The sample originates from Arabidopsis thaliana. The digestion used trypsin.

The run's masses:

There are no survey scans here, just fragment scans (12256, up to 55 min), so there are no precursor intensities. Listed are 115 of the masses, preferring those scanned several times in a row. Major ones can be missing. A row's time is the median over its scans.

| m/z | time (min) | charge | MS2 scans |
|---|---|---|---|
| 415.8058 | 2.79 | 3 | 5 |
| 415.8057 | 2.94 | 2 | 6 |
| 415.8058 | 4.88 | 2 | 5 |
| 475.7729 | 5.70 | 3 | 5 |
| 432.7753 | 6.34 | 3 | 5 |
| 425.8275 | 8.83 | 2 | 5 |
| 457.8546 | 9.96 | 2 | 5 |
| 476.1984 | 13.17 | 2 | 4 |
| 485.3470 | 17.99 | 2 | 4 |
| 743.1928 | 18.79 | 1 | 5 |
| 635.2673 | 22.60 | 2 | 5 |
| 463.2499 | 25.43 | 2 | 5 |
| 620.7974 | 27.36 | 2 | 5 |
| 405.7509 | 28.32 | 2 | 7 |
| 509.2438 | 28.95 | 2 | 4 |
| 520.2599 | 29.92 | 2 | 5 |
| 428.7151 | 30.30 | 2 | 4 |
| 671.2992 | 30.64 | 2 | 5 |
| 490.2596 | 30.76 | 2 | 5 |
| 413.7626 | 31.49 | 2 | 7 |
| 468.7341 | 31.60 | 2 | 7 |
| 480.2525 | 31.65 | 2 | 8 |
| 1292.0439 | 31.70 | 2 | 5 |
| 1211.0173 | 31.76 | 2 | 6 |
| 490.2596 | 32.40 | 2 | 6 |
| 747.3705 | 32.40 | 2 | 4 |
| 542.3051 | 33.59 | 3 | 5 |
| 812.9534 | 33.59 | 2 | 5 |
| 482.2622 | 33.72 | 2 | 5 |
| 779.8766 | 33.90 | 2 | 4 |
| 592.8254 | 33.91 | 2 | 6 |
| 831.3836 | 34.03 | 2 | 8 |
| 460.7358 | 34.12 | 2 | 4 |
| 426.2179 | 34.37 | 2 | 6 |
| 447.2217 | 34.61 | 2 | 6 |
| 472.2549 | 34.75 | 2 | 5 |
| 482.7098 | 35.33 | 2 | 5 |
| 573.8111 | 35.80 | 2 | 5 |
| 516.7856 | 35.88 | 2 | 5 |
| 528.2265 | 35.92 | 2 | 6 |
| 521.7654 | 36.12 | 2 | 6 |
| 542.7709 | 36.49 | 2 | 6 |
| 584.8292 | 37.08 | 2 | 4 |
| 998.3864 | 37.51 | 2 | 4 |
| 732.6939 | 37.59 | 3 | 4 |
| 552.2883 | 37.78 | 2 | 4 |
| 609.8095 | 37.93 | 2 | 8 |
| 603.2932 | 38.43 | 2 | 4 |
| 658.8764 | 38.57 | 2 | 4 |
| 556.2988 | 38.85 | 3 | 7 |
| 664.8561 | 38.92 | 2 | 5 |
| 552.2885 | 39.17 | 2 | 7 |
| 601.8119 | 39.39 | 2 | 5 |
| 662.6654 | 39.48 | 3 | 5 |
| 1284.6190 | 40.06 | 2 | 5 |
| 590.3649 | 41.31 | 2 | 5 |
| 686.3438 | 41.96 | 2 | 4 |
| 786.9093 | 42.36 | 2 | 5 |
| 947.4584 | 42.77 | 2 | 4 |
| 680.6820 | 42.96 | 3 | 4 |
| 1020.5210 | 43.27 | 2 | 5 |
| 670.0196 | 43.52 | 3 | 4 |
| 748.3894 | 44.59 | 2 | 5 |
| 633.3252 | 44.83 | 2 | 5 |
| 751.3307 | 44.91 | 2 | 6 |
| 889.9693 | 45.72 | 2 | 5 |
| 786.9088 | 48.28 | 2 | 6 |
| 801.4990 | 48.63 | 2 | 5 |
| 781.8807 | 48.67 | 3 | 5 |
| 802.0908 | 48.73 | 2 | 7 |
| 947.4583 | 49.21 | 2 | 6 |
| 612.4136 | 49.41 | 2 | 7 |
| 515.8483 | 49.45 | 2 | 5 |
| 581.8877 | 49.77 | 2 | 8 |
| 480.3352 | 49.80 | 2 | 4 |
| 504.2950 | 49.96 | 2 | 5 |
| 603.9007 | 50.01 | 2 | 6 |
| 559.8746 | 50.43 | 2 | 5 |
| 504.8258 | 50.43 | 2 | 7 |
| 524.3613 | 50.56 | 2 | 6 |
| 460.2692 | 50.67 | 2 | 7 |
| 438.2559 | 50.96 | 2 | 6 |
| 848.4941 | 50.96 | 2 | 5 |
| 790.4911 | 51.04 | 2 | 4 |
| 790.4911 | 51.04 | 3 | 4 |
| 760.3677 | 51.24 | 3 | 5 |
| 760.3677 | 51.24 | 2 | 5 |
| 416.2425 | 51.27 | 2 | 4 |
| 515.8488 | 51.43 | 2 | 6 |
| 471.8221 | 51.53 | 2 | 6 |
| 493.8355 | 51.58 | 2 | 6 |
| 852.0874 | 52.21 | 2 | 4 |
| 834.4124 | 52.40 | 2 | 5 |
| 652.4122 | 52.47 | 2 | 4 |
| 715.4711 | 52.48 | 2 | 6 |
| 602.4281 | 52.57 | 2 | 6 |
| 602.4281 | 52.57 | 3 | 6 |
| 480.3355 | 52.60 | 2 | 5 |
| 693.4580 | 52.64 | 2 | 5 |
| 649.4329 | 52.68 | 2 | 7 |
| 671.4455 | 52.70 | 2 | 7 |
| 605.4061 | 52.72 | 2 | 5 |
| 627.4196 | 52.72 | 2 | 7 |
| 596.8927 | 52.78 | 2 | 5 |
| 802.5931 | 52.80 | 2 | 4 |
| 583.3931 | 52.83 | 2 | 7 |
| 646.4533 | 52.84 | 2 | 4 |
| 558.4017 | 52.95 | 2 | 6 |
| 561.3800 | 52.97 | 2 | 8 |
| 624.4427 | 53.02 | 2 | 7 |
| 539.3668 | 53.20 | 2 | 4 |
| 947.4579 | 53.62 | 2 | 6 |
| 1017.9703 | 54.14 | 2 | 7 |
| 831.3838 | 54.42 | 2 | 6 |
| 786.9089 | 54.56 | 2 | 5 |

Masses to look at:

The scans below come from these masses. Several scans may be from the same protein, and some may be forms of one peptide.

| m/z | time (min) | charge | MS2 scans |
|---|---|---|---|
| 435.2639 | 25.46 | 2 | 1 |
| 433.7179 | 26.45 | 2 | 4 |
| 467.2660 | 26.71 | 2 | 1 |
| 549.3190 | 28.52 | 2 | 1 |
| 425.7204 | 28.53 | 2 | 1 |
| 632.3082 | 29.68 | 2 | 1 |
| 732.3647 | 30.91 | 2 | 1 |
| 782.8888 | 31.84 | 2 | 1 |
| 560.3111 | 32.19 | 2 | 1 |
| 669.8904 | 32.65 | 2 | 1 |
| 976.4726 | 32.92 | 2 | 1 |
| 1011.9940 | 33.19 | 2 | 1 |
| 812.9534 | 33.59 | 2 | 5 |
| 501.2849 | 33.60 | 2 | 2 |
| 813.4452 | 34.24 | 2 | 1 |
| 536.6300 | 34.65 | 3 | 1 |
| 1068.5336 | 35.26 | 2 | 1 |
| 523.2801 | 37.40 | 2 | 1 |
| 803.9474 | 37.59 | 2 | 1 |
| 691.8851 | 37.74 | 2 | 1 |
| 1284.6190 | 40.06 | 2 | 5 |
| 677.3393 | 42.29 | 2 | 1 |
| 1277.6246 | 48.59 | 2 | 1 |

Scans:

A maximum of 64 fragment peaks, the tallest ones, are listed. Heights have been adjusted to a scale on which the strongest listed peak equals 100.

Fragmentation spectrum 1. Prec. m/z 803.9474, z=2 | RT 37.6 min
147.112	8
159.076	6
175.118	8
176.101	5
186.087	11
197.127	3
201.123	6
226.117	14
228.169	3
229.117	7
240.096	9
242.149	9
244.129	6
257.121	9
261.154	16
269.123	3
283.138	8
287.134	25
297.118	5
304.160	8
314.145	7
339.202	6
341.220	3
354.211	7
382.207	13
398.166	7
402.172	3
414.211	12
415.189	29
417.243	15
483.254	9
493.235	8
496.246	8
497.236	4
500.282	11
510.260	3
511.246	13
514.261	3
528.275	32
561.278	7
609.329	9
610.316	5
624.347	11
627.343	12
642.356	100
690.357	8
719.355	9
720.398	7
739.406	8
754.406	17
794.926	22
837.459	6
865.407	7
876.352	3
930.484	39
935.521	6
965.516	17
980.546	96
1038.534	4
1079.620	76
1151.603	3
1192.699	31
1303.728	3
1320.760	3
Interpretation: TGQQLVE[Dehydrated]VKPQGVNK
Est. probability: 0.80
Could also be: none close
Source protein: Alpha,alpha-trehalose-phosphate synthase [UDP-forming] 5 (TPS5, O23617), if the peptide is right
Explained peaks: 147.112: y1; 159.076: b2; 186.087: internal GQ; 226.117: internal PQ; 228.169: internal VK; 242.149: internal QL; 244.129: y2-NH3; 257.121: internal QQ; 261.154: y2; 269.123: b3-H2O; 283.138: internal PQG; 287.134: b3; 314.145: internal GQQ; 339.202: internal E[Dehydrated]VK; 354.211: internal KPQ; 382.207: internal PQGV; 398.166: b4-NH3; 415.189: b4; 417.243: y4; 496.246: internal PQGVN; 500.282: a5; 510.260: b5-H2O; 511.246: b5-NH3; 528.275: b5; 609.329: b6-H2O; 610.316: b6-NH3; 627.343: b6; 642.356: y6; 980.546: y9; 1079.620: y10; 1192.699: y11; 1303.728: y12-NH3; 1320.760: y12

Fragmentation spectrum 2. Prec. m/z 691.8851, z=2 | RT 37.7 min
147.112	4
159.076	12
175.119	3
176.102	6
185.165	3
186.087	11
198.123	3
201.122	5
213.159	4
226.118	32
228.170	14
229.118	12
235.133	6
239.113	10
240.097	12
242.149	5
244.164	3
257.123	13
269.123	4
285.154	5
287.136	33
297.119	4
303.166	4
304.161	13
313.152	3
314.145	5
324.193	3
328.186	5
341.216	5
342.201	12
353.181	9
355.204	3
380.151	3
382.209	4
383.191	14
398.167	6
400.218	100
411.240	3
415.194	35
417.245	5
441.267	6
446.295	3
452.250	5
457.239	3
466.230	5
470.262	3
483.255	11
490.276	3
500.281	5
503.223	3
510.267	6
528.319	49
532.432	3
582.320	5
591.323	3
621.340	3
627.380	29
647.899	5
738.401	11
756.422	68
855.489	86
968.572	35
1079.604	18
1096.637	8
Interpretation: TGQQLVEVKPQGV
Est. probability: 0.99
Could also be: none close
Source protein: Alpha,alpha-trehalose-phosphate synthase [UDP-forming] 5 (TPS5, O23617)
Explained peaks: 159.076: b2; 185.165: internal LV-CO; 186.087: internal GQ; 198.123: internal PQ-CO; 201.122: internal VE-CO; 213.159: internal LV; 226.118: internal PQ; 228.170: internal VK; 229.118: internal VE; 242.149: internal QL; 257.123: internal QQ; 269.123: b3-H2O; 285.154: y3-H2O; 287.136: b3; 303.166: y3; 314.145: internal GQQ; 324.193: internal LVE-H2O; 328.186: internal VEV; 341.216: internal QLV; 342.201: internal LVE; 382.209: y4-H2O; 383.191: y4-NH3; 398.167: b4-NH3; 400.218: y4; 415.194: b4; 441.267: internal LVEV; 470.262: internal QLVE; 510.267: b5-H2O; 528.319: y5; 627.380: y6; 738.401: y7-H2O; 756.422: y7; 855.489: y8; 968.572: y9; 1079.604: y10-NH3; 1096.637: y10

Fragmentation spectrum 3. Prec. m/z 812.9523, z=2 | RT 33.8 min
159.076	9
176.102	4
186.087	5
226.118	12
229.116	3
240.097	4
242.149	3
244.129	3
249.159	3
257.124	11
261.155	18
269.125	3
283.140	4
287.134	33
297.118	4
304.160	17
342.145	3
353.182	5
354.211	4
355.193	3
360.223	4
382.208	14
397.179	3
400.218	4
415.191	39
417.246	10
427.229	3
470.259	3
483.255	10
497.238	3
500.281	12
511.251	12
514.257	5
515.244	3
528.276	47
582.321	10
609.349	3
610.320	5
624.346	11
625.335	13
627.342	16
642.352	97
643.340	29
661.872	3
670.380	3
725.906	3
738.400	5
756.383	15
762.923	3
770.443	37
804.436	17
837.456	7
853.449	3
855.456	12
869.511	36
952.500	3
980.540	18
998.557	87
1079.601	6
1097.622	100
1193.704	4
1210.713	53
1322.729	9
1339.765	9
Compared with scan 2, this peptide measures about 242.13 Da heavier. Shared peaks include that scan's b2, b3 and b4. Shifted by that mass: scan 2's y4 to 642.352 (y6 here), y5 to 770.443 (y7 here), y6 to 869.511 (y8 here), y7 to 998.557 (y9 here), y8 to 1097.622 (y10 here).
Interpretation: TGQQLVEVKPQGVNK
Est. probability: 0.99
Could also be: none close
Source protein: Alpha,alpha-trehalose-phosphate synthase [UDP-forming] 5 (TPS5, O23617)
Explained peaks: 159.076: b2; 186.087: internal GQ; 226.118: internal PQ; 229.116: internal VE; 242.149: internal QL; 244.129: y2-NH3; 257.124: internal QQ; 261.155: y2; 269.125: b3-H2O; 283.140: internal PQG; 287.134: b3; 354.211: internal KPQ; 360.223: y3; 382.208: internal PQGV; 397.179: b4-H2O; 400.218: y4-NH3; 415.191: b4; 417.246: y4; 427.229: internal GQQL; 470.259: internal QLVE; 500.281: a5; 511.251: b5-NH3; 528.276: b5; 610.320: b6-NH3; 624.346: b12-H2O(2+); 625.335: y6-NH3; 627.342: b6; 642.352: y6; 756.383: b7; 770.443: y7; 804.436: p-NH3(2+); 855.456: b8; 869.511: y8; 980.540: y9-H2O; 998.557: y9; 1079.601: y10-H2O; 1097.622: y10; 1210.713: y11

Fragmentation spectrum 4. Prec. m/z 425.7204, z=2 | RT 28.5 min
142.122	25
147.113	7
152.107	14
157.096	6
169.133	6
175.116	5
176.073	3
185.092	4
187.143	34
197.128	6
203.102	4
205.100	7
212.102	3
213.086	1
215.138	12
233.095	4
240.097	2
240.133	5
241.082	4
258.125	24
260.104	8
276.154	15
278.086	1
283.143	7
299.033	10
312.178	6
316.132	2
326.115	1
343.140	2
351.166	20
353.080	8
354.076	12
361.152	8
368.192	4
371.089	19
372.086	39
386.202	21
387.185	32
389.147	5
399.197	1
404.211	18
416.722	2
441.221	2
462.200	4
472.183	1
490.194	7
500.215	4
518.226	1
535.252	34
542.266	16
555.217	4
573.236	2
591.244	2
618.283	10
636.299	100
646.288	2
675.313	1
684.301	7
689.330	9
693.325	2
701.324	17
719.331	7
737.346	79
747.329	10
Interpretation: LTTMQEK
Est. probability: 0.99
Could also be: none close
Source protein: Alpha,alpha-trehalose-phosphate synthase [UDP-forming] 5 (TPS5, O23617)
Explained peaks: 147.113: y1; 185.092: internal TT-H2O; 187.143: a2; 197.128: b2-H2O; 203.102: internal TT; 205.100: internal TM-CO; 215.138: b2; 233.095: internal TM; 260.104: internal MQ; 276.154: y2; 343.140: internal TMQ-H2O; 361.152: internal TMQ; 386.202: y3-H2O; 387.185: y3-NH3; 389.147: internal MQE; 404.211: y3; 462.200: internal TTMQ; 490.194: internal TMQE; 518.226: y4-NH3; 535.252: y4; 618.283: y5-H2O; 636.299: y5; 719.331: y6-H2O; 737.346: y6

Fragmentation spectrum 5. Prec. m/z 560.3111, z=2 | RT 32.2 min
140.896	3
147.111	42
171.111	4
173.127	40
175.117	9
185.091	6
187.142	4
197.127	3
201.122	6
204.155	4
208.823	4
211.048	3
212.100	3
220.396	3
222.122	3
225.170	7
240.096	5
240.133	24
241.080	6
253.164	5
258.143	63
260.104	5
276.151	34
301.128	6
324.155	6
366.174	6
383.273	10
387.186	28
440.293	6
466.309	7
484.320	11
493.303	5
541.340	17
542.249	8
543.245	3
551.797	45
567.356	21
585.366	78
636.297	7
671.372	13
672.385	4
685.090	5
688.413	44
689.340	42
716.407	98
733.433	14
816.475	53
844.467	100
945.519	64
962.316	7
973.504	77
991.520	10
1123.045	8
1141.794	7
Against scan 4, the neutral mass is about 269.18 Da heavier. The peaks in common include that scan's y1, y2 and y5. Moved by the same mass: that scan's b2 to 484.320 (b4 here).
Interpretation: RLLTTMQEK
Est. probability: 0.99
Could also be: none close
Source protein: Alpha,alpha-trehalose-phosphate synthase [UDP-forming] 5 (TPS5, O23617)
Explained peaks: 147.111: y1; 253.164: b2-NH3; 258.143: y2-H2O; 260.104: internal MQ; 276.151: y2; 383.273: b3; 387.186: y3-NH3; 466.309: b4-H2O; 484.320: b4; 551.797: p-NH3(2+); 567.356: b5-H2O; 585.366: b5; 636.297: y5; 688.413: a6; 716.407: b6; 844.467: b7; 973.504: b8

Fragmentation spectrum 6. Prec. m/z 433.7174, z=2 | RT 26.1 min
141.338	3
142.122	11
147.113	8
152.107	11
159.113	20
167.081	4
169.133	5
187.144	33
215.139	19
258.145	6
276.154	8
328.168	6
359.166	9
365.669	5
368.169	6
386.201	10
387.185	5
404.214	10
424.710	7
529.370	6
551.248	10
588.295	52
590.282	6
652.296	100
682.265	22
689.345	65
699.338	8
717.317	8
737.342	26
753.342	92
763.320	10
Compared with scan 4, this peptide measures about 15.99 Da heavier. Recurring here: scan 4's b2, y1, y2 and y3. Moved by the same mass: scan 4's y4 to 551.248, y5 to 652.296, y6 to 753.342.
Interpretation: LTTM[Oxidation]QEK
Est. probability: 0.99
Could also be: none close
Source protein: Alpha,alpha-trehalose-phosphate synthase [UDP-forming] 5 (TPS5, O23617)
Explained peaks: 147.113: y1; 187.144: a2; 215.139: b2; 258.145: y2-H2O; 276.154: y2; 368.169: y6-H2O(2+); 386.201: y3-H2O; 387.185: y3-NH3; 404.214: y3; 424.710: p-H2O(2+); 551.248: y4; 588.295: y5-CH4SO; 652.296: y5; 689.345: y6-CH4SO; 753.342: y6

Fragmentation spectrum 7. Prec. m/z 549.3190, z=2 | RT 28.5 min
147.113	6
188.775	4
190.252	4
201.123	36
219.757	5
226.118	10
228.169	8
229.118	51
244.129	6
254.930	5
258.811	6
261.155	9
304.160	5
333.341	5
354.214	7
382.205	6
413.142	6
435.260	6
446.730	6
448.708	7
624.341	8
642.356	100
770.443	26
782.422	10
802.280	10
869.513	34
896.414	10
Against scan 3, the neutral mass is about 527.27 Da lighter. Shared peaks include that scan's y2, y6, y7 and y8. Shifted by that mass: that scan's b7 to 229.118 (b2 here).
Interpretation: VEVKPQGVNK
Est. probability: 0.99
Could also be: none close
Source protein: Alpha,alpha-trehalose-phosphate synthase [UDP-forming] 5 (TPS5, O23617)
Explained peaks: 147.113: y1; 201.123: a2; 226.118: internal PQ; 228.169: internal VK; 229.118: b2; 244.129: y2-NH3; 261.155: y2; 354.214: internal KPQ; 382.205: internal PQGV; 435.260: y8(2+); 642.356: y6; 770.443: y7; 869.513: y8

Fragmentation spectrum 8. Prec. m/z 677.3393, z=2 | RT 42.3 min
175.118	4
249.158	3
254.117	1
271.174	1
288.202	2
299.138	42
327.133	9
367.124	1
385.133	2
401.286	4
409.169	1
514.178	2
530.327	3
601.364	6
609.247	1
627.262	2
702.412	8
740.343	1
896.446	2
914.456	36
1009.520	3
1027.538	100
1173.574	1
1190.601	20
Interpretation: YYLD[Dehydrated]DTAEIIR
Est. probability: 0.45
Could also be: YYLDD[Dehydrated]TAEIIR (prob. 0.45)
The site of the modification is ambiguous.
Source protein: Alpha,alpha-trehalose-phosphate synthase [UDP-forming] 5 (TPS5, O23617)
Explained peaks, assuming the first: 175.118: y1; 271.174: y2-NH3; 288.202: y2; 299.138: a2; 327.133: b2; 385.133: internal D[Dehydrated]DTA; 401.286: y3; 530.327: y4; 601.364: y5; 702.412: y6; 896.446: y8-H2O; 914.456: y8; 1009.520: y9-H2O; 1027.538: y9; 1173.574: y10-NH3; 1190.601: y10

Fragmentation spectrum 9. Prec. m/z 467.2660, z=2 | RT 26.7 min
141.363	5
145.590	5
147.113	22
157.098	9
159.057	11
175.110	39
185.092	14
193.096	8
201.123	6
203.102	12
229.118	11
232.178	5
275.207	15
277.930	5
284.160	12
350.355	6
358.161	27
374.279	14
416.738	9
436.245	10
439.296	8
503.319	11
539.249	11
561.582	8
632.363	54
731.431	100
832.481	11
Interpretation: TTVEEVKK
Est. probability: 0.99
Could also be: none close
Source protein: MA3 DOMAIN-CONTAINING TRANSLATION REGULATORY FACTOR 3 (MRF3, Q8W4Q4)
Explained peaks: 147.113: y1; 175.110: a2; 185.092: b2-H2O; 201.123: internal TV; 203.102: b2; 229.118: internal VE; 275.207: y2; 284.160: b3-H2O; 358.161: internal VEE; 374.279: y3; 416.738: y7(2+); 503.319: y4; 632.363: y5; 731.431: y6; 832.481: y7

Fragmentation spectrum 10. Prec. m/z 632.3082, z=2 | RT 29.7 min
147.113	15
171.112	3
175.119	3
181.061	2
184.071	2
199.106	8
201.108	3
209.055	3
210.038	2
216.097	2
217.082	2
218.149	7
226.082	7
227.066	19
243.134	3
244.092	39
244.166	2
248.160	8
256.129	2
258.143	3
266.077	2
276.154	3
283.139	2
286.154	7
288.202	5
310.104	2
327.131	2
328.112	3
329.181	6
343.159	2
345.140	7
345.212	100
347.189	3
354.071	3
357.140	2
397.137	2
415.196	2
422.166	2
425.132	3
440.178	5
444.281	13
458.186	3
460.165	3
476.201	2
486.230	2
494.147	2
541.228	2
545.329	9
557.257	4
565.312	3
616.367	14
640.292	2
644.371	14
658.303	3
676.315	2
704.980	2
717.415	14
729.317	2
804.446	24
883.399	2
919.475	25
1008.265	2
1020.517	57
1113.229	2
Interpretation: DQTDSTATVPTK
Est. probability: 0.99
Could also be: none close
Source protein: Alpha,alpha-trehalose-phosphate synthase [UDP-forming] 5 (TPS5, O23617)
Explained peaks: 147.113: y1; 171.112: internal PT-CO; 199.106: internal PT; 216.097: a2; 217.082: internal TD; 226.082: b2-H2O; 227.066: b2-NH3; 244.092: b2; 248.160: y2; 327.131: b3-H2O; 328.112: b3-NH3; 345.140: b3; 345.212: y3; 444.281: y4; 460.165: b4; 545.329: y5; 616.367: y6; 717.415: y7; 804.446: y8; 919.475: y9; 1020.517: y10

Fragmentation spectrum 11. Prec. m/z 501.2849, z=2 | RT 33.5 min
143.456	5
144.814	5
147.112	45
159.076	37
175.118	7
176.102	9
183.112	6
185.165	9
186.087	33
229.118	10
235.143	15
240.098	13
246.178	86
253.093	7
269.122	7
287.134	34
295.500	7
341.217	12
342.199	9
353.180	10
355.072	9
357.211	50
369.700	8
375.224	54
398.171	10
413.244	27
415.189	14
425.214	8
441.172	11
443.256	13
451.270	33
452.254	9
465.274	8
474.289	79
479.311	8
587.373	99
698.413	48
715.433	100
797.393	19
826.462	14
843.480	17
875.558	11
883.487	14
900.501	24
Against scan 2, this peptide measures about 381.20 Da lighter. Shared peaks include that scan's b2, b3 and b4. Moved by the same mass: scan 2's y6 to 246.178 (y2 here), y7 to 375.224 (y3 here), y8 to 474.289 (y4 here), y9 to 587.373 (y5 here), y10 to 715.433 (y6 here).
Interpretation: TGQQLVEVK
Est. probability: 0.99
Could also be: none close
Source protein: Alpha,alpha-trehalose-phosphate synthase [UDP-forming] 5 (TPS5, O23617)
Explained peaks: 147.112: y1; 159.076: b2; 186.087: internal GQ; 229.118: internal VE; 246.178: y2; 269.122: b3-H2O; 287.134: b3; 341.217: internal QLV; 342.199: internal LVE; 357.211: y3-H2O; 375.224: y3; 398.171: b4-NH3; 413.244: y7-H2O(2+); 415.189: b4; 474.289: y4; 587.373: y5; 698.413: y6-NH3; 715.433: y6; 826.462: y7-NH3; 843.480: y7; 883.487: y8-NH3; 900.501: y8

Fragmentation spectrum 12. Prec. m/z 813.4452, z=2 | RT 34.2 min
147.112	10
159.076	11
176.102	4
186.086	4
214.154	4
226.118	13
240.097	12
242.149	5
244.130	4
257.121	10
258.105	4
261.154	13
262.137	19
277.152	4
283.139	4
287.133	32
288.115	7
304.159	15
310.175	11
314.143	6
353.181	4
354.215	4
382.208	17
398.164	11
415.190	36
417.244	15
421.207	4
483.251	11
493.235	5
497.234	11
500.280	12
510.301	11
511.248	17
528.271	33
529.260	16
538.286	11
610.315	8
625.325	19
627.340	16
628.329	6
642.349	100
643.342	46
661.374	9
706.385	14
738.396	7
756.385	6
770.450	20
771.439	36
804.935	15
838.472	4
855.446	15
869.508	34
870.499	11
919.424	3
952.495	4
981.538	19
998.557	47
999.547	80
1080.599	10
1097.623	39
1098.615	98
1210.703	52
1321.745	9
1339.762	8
Compared with scan 3, this peptide measures about 0.99 Da heavier. Shared peaks include that scan's b3, b4, b5, b6, b7, b8, y2 and y4. Shifted by that mass: scan 3's y6 to 643.342, y7 to 771.439, y8 to 870.499, y9 to 999.547, y10 to 1098.615.
Interpretation: TGQQLVEVKPQ[Deamidated]GVNK
Est. probability: 0.65
Could also be: TGQQLVEVKPQGVNK via the M+1 peak (prob. 0.10); TGQQLVEVKPQGVN[Deamidated]K (prob. 0.10)
Source protein: Alpha,alpha-trehalose-phosphate synthase [UDP-forming] 5 (TPS5, O23617), if the peptide is right
Explained peaks, assuming the first: 147.112: y1; 159.076: b2; 186.086: internal GQ; 214.154: internal QL-CO; 242.149: internal QL; 244.130: y2-NH3; 257.121: internal QQ; 261.154: y2; 287.133: b3; 314.143: internal GQQ; 398.164: b4-NH3; 415.190: b4; 417.244: y4; 497.234: internal PQ[Deamidated]GVN; 500.280: y9(2+); 511.248: b5-NH3; 528.271: b5; 529.260: y5-NH3; 610.315: b6-NH3; 625.325: b12-NH3(2+); 627.340: b6; 643.342: y6; 661.374: y12-H2O(2+); 756.385: b7; 771.439: y7; 804.935: p-NH3(2+); 855.446: b8; 870.499: y8; 981.538: y9-H2O; 999.547: y9; 1080.599: b10; 1098.615: y10; 1321.745: y12-H2O; 1339.762: y12

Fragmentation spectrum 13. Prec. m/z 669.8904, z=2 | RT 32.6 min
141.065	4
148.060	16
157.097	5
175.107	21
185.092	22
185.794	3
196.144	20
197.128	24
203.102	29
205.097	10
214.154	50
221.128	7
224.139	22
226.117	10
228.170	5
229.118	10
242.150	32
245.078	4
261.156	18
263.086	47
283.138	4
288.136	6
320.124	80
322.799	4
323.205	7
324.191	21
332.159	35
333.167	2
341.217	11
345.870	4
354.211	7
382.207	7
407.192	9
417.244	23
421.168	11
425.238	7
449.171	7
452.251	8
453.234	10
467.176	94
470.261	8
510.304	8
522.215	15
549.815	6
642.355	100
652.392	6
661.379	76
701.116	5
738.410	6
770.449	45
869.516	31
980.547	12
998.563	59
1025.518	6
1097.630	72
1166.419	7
Against scan 7, this peptide measures about 241.14 Da heavier. Recurring here: scan 7's y2, y6, y7 and y8. Moved by the same mass: that scan's b2 to 470.261 (b4 here).
Interpretation: QLVEVKPQGVNK
Est. probability: 0.99
Could also be: none close
Source protein: Alpha,alpha-trehalose-phosphate synthase [UDP-forming] 5 (TPS5, O23617)
Explained peaks: 157.097: internal GV; 214.154: a2; 224.139: b2-H2O; 226.117: internal PQ; 228.170: internal VK; 229.118: internal VE; 242.150: b2; 261.156: y2; 283.138: internal PQG; 323.205: b3-H2O; 324.191: b3-NH3; 341.217: b3; 354.211: internal KPQ; 382.207: internal PQGV; 417.244: y4; 452.251: b4-H2O; 453.234: b4-NH3; 470.261: b4; 642.355: y6; 661.379: p-NH3(2+); 770.449: y7; 869.516: y8; 980.547: y9-H2O; 998.563: y9; 1097.630: y10

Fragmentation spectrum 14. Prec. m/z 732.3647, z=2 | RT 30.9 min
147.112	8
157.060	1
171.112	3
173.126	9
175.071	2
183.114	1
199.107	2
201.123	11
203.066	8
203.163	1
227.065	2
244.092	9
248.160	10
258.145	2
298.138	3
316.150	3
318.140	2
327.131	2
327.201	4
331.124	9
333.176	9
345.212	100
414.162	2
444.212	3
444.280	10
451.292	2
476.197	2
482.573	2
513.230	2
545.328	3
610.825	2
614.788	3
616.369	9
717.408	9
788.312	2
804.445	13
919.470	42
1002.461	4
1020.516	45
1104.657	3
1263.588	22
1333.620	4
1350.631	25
Compared with scan 10, the neutral mass is about 200.11 Da heavier. The peaks in common include scan 10's y3, y4, y5, y6, y7, y8, y9 and y10. Moved by the same mass: that scan's b2 to 444.212 (b4 here).
Interpretation: ISDQTDSTATVPTK
Est. probability: 0.99
Could also be: none close
Source protein: Alpha,alpha-trehalose-phosphate synthase [UDP-forming] 5 (TPS5, O23617)
Explained peaks: 147.112: y1; 171.112: internal PT-CO; 173.126: a2; 175.071: internal SD-CO; 183.114: b2-H2O; 199.107: internal PT; 201.123: b2; 203.066: internal SD; 244.092: internal DQ; 248.160: y2; 298.138: b3-H2O; 316.150: b3; 327.201: y3-H2O; 331.124: internal SDQ; 345.212: y3; 444.212: b4; 444.280: y4; 545.328: y5; 616.369: y6; 717.408: y7; 804.445: y8; 919.470: y9; 1020.516: y10; 1333.620: y13-NH3; 1350.631: y13

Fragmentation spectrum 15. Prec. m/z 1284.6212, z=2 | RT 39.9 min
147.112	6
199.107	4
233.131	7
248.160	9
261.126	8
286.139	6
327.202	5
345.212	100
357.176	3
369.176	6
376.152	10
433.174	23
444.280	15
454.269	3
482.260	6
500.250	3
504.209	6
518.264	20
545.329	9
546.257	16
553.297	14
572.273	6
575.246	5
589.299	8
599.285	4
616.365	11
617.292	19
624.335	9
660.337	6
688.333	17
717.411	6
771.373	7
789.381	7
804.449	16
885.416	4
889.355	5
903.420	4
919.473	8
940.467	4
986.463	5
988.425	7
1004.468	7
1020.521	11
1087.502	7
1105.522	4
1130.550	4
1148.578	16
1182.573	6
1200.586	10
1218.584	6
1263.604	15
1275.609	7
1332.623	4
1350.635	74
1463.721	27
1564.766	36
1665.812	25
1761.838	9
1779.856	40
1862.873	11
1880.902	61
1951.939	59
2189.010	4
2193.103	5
Against scan 14, this peptide measures about 1104.51 Da heavier. The peaks in common include that scan's y4, y5, y6, y7, y8, y9, y10 and y13.
Interpretation: M[Oxidation]LDGLAATNTTISDQTDSTATVPTK
Est. probability: 0.99
Could also be: none close
Source protein: Alpha,alpha-trehalose-phosphate synthase [UDP-forming] 5 (TPS5, O23617)
Explained peaks: 147.112: y1; 199.107: internal PT; 233.131: a2; 248.160: y2; 261.126: b2; 286.139: internal LDG; 327.202: y3-H2O; 345.212: y3; 357.176: internal DGLA; 369.176: b4-CH4SO; 376.152: b3; 433.174: b4; 444.280: y4; 482.260: b5-CH4SO; 518.264: a5; 545.329: y5; 546.257: b5; 553.297: b6-CH4SO; 589.299: a6; 599.285: b6-H2O; 616.365: y6; 617.292: b6; 624.335: b7-CH4SO; 660.337: a7; 688.333: b7; 717.411: y7; 771.373: b8-H2O; 789.381: b8; 804.449: y8; 885.416: b9-H2O; 903.420: b9; 919.473: y9; 940.467: b10-CH4SO; 986.463: b10-H2O; 1004.468: b10; 1020.521: y10; 1087.502: b11-H2O; 1105.522: b11; 1148.578: y11; 1200.586: b12-H2O; 1263.604: y12; 1275.609: p-H2O(2+); 1332.623: y13-H2O; 1350.635: y13; 1463.721: y14; 1564.766: y15; 1665.812: y16; 1761.838: y17-H2O; 1779.856: y17; 1880.902: y18; 1951.939: y19

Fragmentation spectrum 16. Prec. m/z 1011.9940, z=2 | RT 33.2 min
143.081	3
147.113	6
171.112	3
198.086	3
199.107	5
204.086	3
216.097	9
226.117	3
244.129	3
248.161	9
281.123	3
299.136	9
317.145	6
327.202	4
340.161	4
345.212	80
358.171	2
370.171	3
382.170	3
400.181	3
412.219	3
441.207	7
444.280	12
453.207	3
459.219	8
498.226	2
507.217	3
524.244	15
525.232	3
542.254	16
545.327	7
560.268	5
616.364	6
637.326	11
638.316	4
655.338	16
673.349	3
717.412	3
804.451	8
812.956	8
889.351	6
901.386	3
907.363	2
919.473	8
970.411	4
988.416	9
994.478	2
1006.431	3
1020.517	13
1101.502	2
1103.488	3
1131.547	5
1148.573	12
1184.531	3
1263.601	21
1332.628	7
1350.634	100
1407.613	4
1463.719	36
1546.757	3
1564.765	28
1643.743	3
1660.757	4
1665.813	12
Compared with scan 14, the neutral mass is about 559.26 Da heavier. Shared peaks include that scan's y4, y5, y6, y7, y8, y9, y10 and y13.
Interpretation: AATNTTISDQTDSTATVPTK
Est. probability: 0.99
Could also be: none close
Source protein: Alpha,alpha-trehalose-phosphate synthase [UDP-forming] 5 (TPS5, O23617)
Explained peaks: 143.081: b2; 147.113: y1; 171.112: internal PT-CO; 198.086: internal TN-H2O; 199.107: internal PT; 216.097: internal TN; 226.117: b3-H2O; 244.129: b3; 248.161: y2; 299.136: internal TNT-H2O; 317.145: internal TNT; 327.202: y3-H2O; 340.161: b4-H2O; 345.212: y3; 358.171: b4; 441.207: b5-H2O; 444.280: y4; 459.219: b5; 542.254: b6-H2O; 545.327: y5; 560.268: b6; 616.364: y6; 655.338: b7-H2O; 673.349: b7; 717.412: y7; 804.451: y8; 919.473: y9; 1020.517: y10; 1131.547: y11-NH3; 1148.573: y11; 1263.601: y12; 1332.628: y13-H2O; 1350.634: y13; 1407.613: b14; 1463.719: y14; 1546.757: y15-H2O; 1564.765: y15; 1660.757: b17-H2O; 1665.813: y16

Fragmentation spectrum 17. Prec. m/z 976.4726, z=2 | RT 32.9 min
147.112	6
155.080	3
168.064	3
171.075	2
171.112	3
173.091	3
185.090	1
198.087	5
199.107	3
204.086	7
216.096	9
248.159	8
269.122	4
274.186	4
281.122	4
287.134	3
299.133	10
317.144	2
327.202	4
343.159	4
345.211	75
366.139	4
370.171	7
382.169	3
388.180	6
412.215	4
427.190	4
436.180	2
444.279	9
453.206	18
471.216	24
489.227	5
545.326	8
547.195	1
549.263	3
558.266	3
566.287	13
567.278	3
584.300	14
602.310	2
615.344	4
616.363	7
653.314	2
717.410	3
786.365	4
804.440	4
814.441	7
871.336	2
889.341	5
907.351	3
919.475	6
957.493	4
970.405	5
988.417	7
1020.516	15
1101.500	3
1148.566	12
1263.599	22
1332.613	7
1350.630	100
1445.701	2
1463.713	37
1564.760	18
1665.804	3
Compared with scan 16, this peptide measures about 71.04 Da lighter. The peaks in common include that scan's y9, y10, y11, y12, y13, y14, y15 and y16. Moved by the same mass: scan 16's b3 to 173.091 (b2 here), b4 to 287.134 (b3 here), b5 to 388.180 (b4 here), b6 to 489.227 (b5 here), b7 to 602.310 (b6 here).
Interpretation: ATNTTISDQTDSTATVPTK
Est. probability: 0.99
Could also be: none close
Source protein: Alpha,alpha-trehalose-phosphate synthase [UDP-forming] 5 (TPS5, O23617)
Explained peaks: 147.112: y1; 155.080: b2-H2O; 171.112: internal PT-CO; 173.091: b2; 198.087: internal TN-H2O; 199.107: internal PT; 216.096: internal TN; 248.159: y2; 269.122: b3-H2O; 287.134: b3; 299.133: internal TNT-H2O; 317.144: internal TNT; 327.202: y3-H2O; 345.211: y3; 370.171: b4-H2O; 388.180: b4; 444.279: y4; 471.216: b5-H2O; 489.227: b5; 545.326: y5; 584.300: b6-H2O; 602.310: b6; 616.363: y6; 717.410: y7; 786.365: b8-H2O; 804.440: y8; 919.475: y9; 1020.516: y10; 1148.566: y11; 1263.599: y12; 1332.613: y13-H2O; 1350.630: y13; 1445.701: y14-H2O; 1463.713: y14; 1564.760: y15; 1665.804: y16

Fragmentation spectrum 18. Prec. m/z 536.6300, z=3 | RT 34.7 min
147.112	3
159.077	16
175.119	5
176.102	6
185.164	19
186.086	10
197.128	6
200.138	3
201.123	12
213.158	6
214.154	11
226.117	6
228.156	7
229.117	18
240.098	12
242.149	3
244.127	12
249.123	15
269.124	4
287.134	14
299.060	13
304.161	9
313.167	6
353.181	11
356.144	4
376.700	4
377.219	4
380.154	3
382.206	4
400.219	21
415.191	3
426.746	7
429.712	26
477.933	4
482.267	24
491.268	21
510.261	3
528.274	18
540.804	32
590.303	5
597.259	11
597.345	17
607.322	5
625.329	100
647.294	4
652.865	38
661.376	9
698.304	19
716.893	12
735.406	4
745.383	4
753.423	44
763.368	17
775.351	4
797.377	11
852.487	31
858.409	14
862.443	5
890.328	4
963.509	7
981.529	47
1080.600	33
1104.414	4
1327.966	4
Against scan 3, this peptide measures about 17.02 Da lighter. Recurring here: that scan's b2, b3, b4 and b5. Shifted by that mass: scan 3's y2 to 244.127, y4 to 400.219, y6 to 625.329, y7 to 753.423, y8 to 852.487.
Interpretation: TGQQLVEVKPQGVN[Ammonia-loss]K
Est. probability: 0.75
Could also be: none close
Source protein: Alpha,alpha-trehalose-phosphate synthase [UDP-forming] 5 (TPS5, O23617), if the peptide is right
Explained peaks: 147.112: y1; 159.077: b2; 185.164: internal LV-CO; 186.086: internal GQ; 201.123: internal VE-CO; 213.158: internal LV; 214.154: internal QL-CO; 226.117: y2-H2O; 229.117: internal VE; 242.149: internal QL; 244.127: y2; 269.124: b3-H2O; 287.134: b3; 313.167: y6(2+); 377.219: y7(2+); 382.206: y4-H2O; 400.219: y4; 415.191: b4; 426.746: y8(2+); 482.267: y9-H2O(2+); 491.268: y9(2+); 510.261: b5-H2O; 528.274: b5; 540.804: b10(2+); 597.345: y11(2+); 625.329: y6; 652.865: y12-NH3(2+); 661.376: y12(2+); 716.893: y13-NH3(2+); 753.423: y7; 852.487: y8; 963.509: y9-H2O; 981.529: y9; 1080.600: b10

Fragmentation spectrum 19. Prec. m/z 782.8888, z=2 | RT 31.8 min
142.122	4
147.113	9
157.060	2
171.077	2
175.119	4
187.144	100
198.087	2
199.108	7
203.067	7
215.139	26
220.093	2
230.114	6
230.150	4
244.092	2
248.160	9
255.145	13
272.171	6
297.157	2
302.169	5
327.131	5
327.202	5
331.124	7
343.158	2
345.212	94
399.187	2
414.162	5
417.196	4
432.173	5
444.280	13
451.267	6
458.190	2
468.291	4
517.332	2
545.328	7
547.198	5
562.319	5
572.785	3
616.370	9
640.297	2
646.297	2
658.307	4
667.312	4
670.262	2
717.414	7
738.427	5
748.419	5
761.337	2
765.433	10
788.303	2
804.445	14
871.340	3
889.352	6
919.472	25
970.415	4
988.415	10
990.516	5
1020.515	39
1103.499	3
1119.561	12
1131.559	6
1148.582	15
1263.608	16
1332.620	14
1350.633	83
Compared with scan 14, the neutral mass is about 101.05 Da heavier. Recurring here: that scan's y4, y5, y6, y7, y8, y9, y10 and y13. Moved by the same mass: scan 14's b2 to 302.169 (b3 here), b3 to 417.196 (b4 here).
Interpretation: TISDQTDSTATVPTK
Est. probability: 0.99
Could also be: none close
Source protein: Alpha,alpha-trehalose-phosphate synthase [UDP-forming] 5 (TPS5, O23617)
Explained peaks: 147.113: y1; 187.144: a2; 199.108: internal PT; 203.067: internal SD; 215.139: b2; 230.114: internal QT; 230.150: y2-H2O; 244.092: internal DQ; 248.160: y2; 302.169: b3; 327.202: y3-H2O; 331.124: internal SDQ; 345.212: y3; 399.187: b4-H2O; 417.196: b4; 432.173: internal SDQT; 444.280: y4; 545.328: y5; 616.370: y6; 646.297: b6; 667.312: y13-NH3(2+); 717.414: y7; 761.337: b7; 804.445: y8; 919.472: y9; 1020.515: y10; 1131.559: y11-NH3; 1148.582: y11; 1263.608: y12; 1332.620: y13-H2O; 1350.633: y13

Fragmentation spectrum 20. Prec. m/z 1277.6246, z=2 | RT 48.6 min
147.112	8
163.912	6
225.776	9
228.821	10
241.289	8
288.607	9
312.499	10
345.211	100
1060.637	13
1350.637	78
Interpretation: MLDGLAATDTTISDQTDSTATVPTK via the M+1 peak
Est. probability: 0.60
Could also be: none close
Source protein: Alpha,alpha-trehalose-phosphate synthase [UDP-forming] 5 (TPS5, O23617) (or a close relative), if the peptide is right
Explained peaks: 147.112: y1; 345.211: y3; 1350.637: y13

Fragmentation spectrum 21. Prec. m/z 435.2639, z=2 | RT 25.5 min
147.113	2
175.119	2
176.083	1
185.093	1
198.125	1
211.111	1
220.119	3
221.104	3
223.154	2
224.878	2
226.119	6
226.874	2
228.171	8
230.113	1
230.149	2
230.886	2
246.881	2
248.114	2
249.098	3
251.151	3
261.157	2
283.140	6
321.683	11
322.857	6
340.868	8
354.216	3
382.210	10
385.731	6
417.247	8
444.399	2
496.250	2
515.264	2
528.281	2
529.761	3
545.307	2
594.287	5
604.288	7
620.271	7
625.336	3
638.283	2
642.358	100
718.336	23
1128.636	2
Compared with scan 7, this peptide measures about 228.11 Da lighter. The peaks in common include that scan's y1, y2 and y6.
Interpretation: VKPQGVNK
Est. probability: 0.99
Could also be: none close
Source protein: Alpha,alpha-trehalose-phosphate synthase [UDP-forming] 5 (TPS5, O23617)
Explained peaks: 147.113: y1; 198.125: internal PQ-CO; 226.119: internal PQ; 228.171: b2; 261.157: y2; 283.140: internal PQG; 321.683: y6(2+); 354.216: internal KPQ; 382.210: internal PQGV; 385.731: y7(2+); 417.247: y4; 496.250: internal PQGVN; 528.281: y5-NH3; 545.307: y5; 625.336: y6-NH3; 642.358: y6

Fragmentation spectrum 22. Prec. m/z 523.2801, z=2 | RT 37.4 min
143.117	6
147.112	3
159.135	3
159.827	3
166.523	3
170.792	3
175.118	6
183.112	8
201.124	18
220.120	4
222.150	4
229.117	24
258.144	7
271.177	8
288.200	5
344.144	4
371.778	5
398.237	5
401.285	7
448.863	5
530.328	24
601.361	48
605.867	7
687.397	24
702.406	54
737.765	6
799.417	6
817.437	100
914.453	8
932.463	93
Interpretation: LDDTAEIIR
Est. probability: 0.99
Could also be: none close
Source protein: Alpha,alpha-trehalose-phosphate synthase [UDP-forming] 5 (TPS5, O23617)
Explained peaks: 175.118: y1; 201.124: a2; 229.117: b2; 271.177: y2-NH3; 288.200: y2; 344.144: b3; 401.285: y3; 530.328: y4; 601.361: y5; 702.406: y6; 799.417: y7-H2O; 817.437: y7; 914.453: y8-H2O; 932.463: y8

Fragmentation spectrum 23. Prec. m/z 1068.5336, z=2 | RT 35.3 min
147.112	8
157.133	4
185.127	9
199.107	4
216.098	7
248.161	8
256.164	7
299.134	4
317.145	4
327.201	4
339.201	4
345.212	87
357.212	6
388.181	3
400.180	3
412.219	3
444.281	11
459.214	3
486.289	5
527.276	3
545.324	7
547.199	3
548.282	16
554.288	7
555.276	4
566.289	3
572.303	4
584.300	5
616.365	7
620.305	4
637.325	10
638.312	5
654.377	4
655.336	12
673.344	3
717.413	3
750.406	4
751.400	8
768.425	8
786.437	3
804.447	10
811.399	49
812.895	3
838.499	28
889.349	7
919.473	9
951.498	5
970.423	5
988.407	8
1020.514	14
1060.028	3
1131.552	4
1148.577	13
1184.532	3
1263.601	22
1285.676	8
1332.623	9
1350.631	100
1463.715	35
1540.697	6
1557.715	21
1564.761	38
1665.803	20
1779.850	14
Compared with scan 16, this peptide measures about 113.08 Da heavier. Recurring here: scan 16's y9, y10, y11, y12, y13, y14, y15 and y16. Moved by the same mass: scan 16's b2 to 256.164 (b3 here), b3 to 357.212 (b4 here), b5 to 572.303 (b6 here), b6 to 673.344 (b7 here), b7 to 786.437 (b8 here).
Interpretation: LAATNTTISDQTDSTATVPTK
Est. probability: 0.99
Could also be: none close
Source protein: Alpha,alpha-trehalose-phosphate synthase [UDP-forming] 5 (TPS5, O23617)
Explained peaks: 147.112: y1; 157.133: a2; 185.127: b2; 199.107: internal PT; 216.098: internal TN; 248.161: y2; 256.164: b3; 299.134: internal TNT-H2O; 317.145: internal TNT; 327.201: y3-H2O; 339.201: b4-H2O; 345.212: y3; 357.212: b4; 388.181: internal ATNT; 444.281: y4; 545.324: y5; 554.288: b6-H2O; 555.276: b6-NH3; 572.303: b6; 616.365: y6; 655.336: b7-H2O; 673.344: b7; 717.413: y7; 768.425: b8-H2O; 786.437: b8; 804.447: y8; 919.473: y9; 1020.514: y10; 1060.028: p-NH3(2+); 1131.552: y11-NH3; 1148.577: y11; 1263.601: y12; 1332.623: b13; 1350.631: y13; 1463.715: y14; 1564.761: y15; 1665.803: y16; 1779.850: y17

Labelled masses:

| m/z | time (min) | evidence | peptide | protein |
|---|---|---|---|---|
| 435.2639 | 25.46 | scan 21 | VKPQGVNK | TPS5 |
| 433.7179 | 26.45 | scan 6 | LTTM[Oxidation]QEK | TPS5 |
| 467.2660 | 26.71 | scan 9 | TTVEEVKK | MRF3 |
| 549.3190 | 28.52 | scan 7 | VEVKPQGVNK | TPS5 |
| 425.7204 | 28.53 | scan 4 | LTTMQEK | TPS5 |
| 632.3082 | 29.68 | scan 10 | DQTDSTATVPTK | TPS5 |
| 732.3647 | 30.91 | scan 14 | ISDQTDSTATVPTK | TPS5 |
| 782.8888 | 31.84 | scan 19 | TISDQTDSTATVPTK | TPS5 |
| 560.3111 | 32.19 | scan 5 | RLLTTMQEK | TPS5 |
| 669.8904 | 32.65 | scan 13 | QLVEVKPQGVNK | TPS5 |
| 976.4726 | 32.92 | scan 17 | ATNTTISDQTDSTATVPTK | TPS5 |
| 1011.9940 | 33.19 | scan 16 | AATNTTISDQTDSTATVPTK | TPS5 |
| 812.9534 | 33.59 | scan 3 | TGQQLVEVKPQGVNK | TPS5 |
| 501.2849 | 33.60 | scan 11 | TGQQLVEVK | TPS5 |
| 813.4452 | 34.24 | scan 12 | TGQQLVEVKPQ[Deamidated]GVNK (uncertain) | TPS5, if the peptide is right |
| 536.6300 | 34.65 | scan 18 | TGQQLVEVKPQGVN[Ammonia-loss]K (uncertain) | TPS5, if the peptide is right |
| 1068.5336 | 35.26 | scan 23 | LAATNTTISDQTDSTATVPTK | TPS5 |
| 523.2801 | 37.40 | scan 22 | LDDTAEIIR | TPS5 |
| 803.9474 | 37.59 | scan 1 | TGQQLVE[Dehydrated]VKPQGVNK (uncertain) | TPS5, if the peptide is right |
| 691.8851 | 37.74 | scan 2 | TGQQLVEVKPQGV | TPS5 |
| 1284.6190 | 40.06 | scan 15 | M[Oxidation]LDGLAATNTTISDQTDSTATVPTK | TPS5 |
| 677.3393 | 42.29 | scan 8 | YYLD[Dehydrated]DTAEIIR (site uncertain) | TPS5 |
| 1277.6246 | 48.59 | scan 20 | MLDGLAATDTTISDQTDSTATVPTK via the M+1 peak (uncertain) | TPS5 (or a close relative), if the peptide is right |

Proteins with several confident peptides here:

- Scans 2, 3, 4, 5, 6, 7, 8, 10, 11, 13, 14, 15, 16, 17, 19, 21, 22 and 23: 17 peptides of Alpha,alpha-trehalose-phosphate synthase [UDP-forming] 5 (TPS5, O23617). These scans cover residues 744-758, 764-772 and 824-859 of its 862 residues. Scans 1, 12, 18 and 20 may belong here too.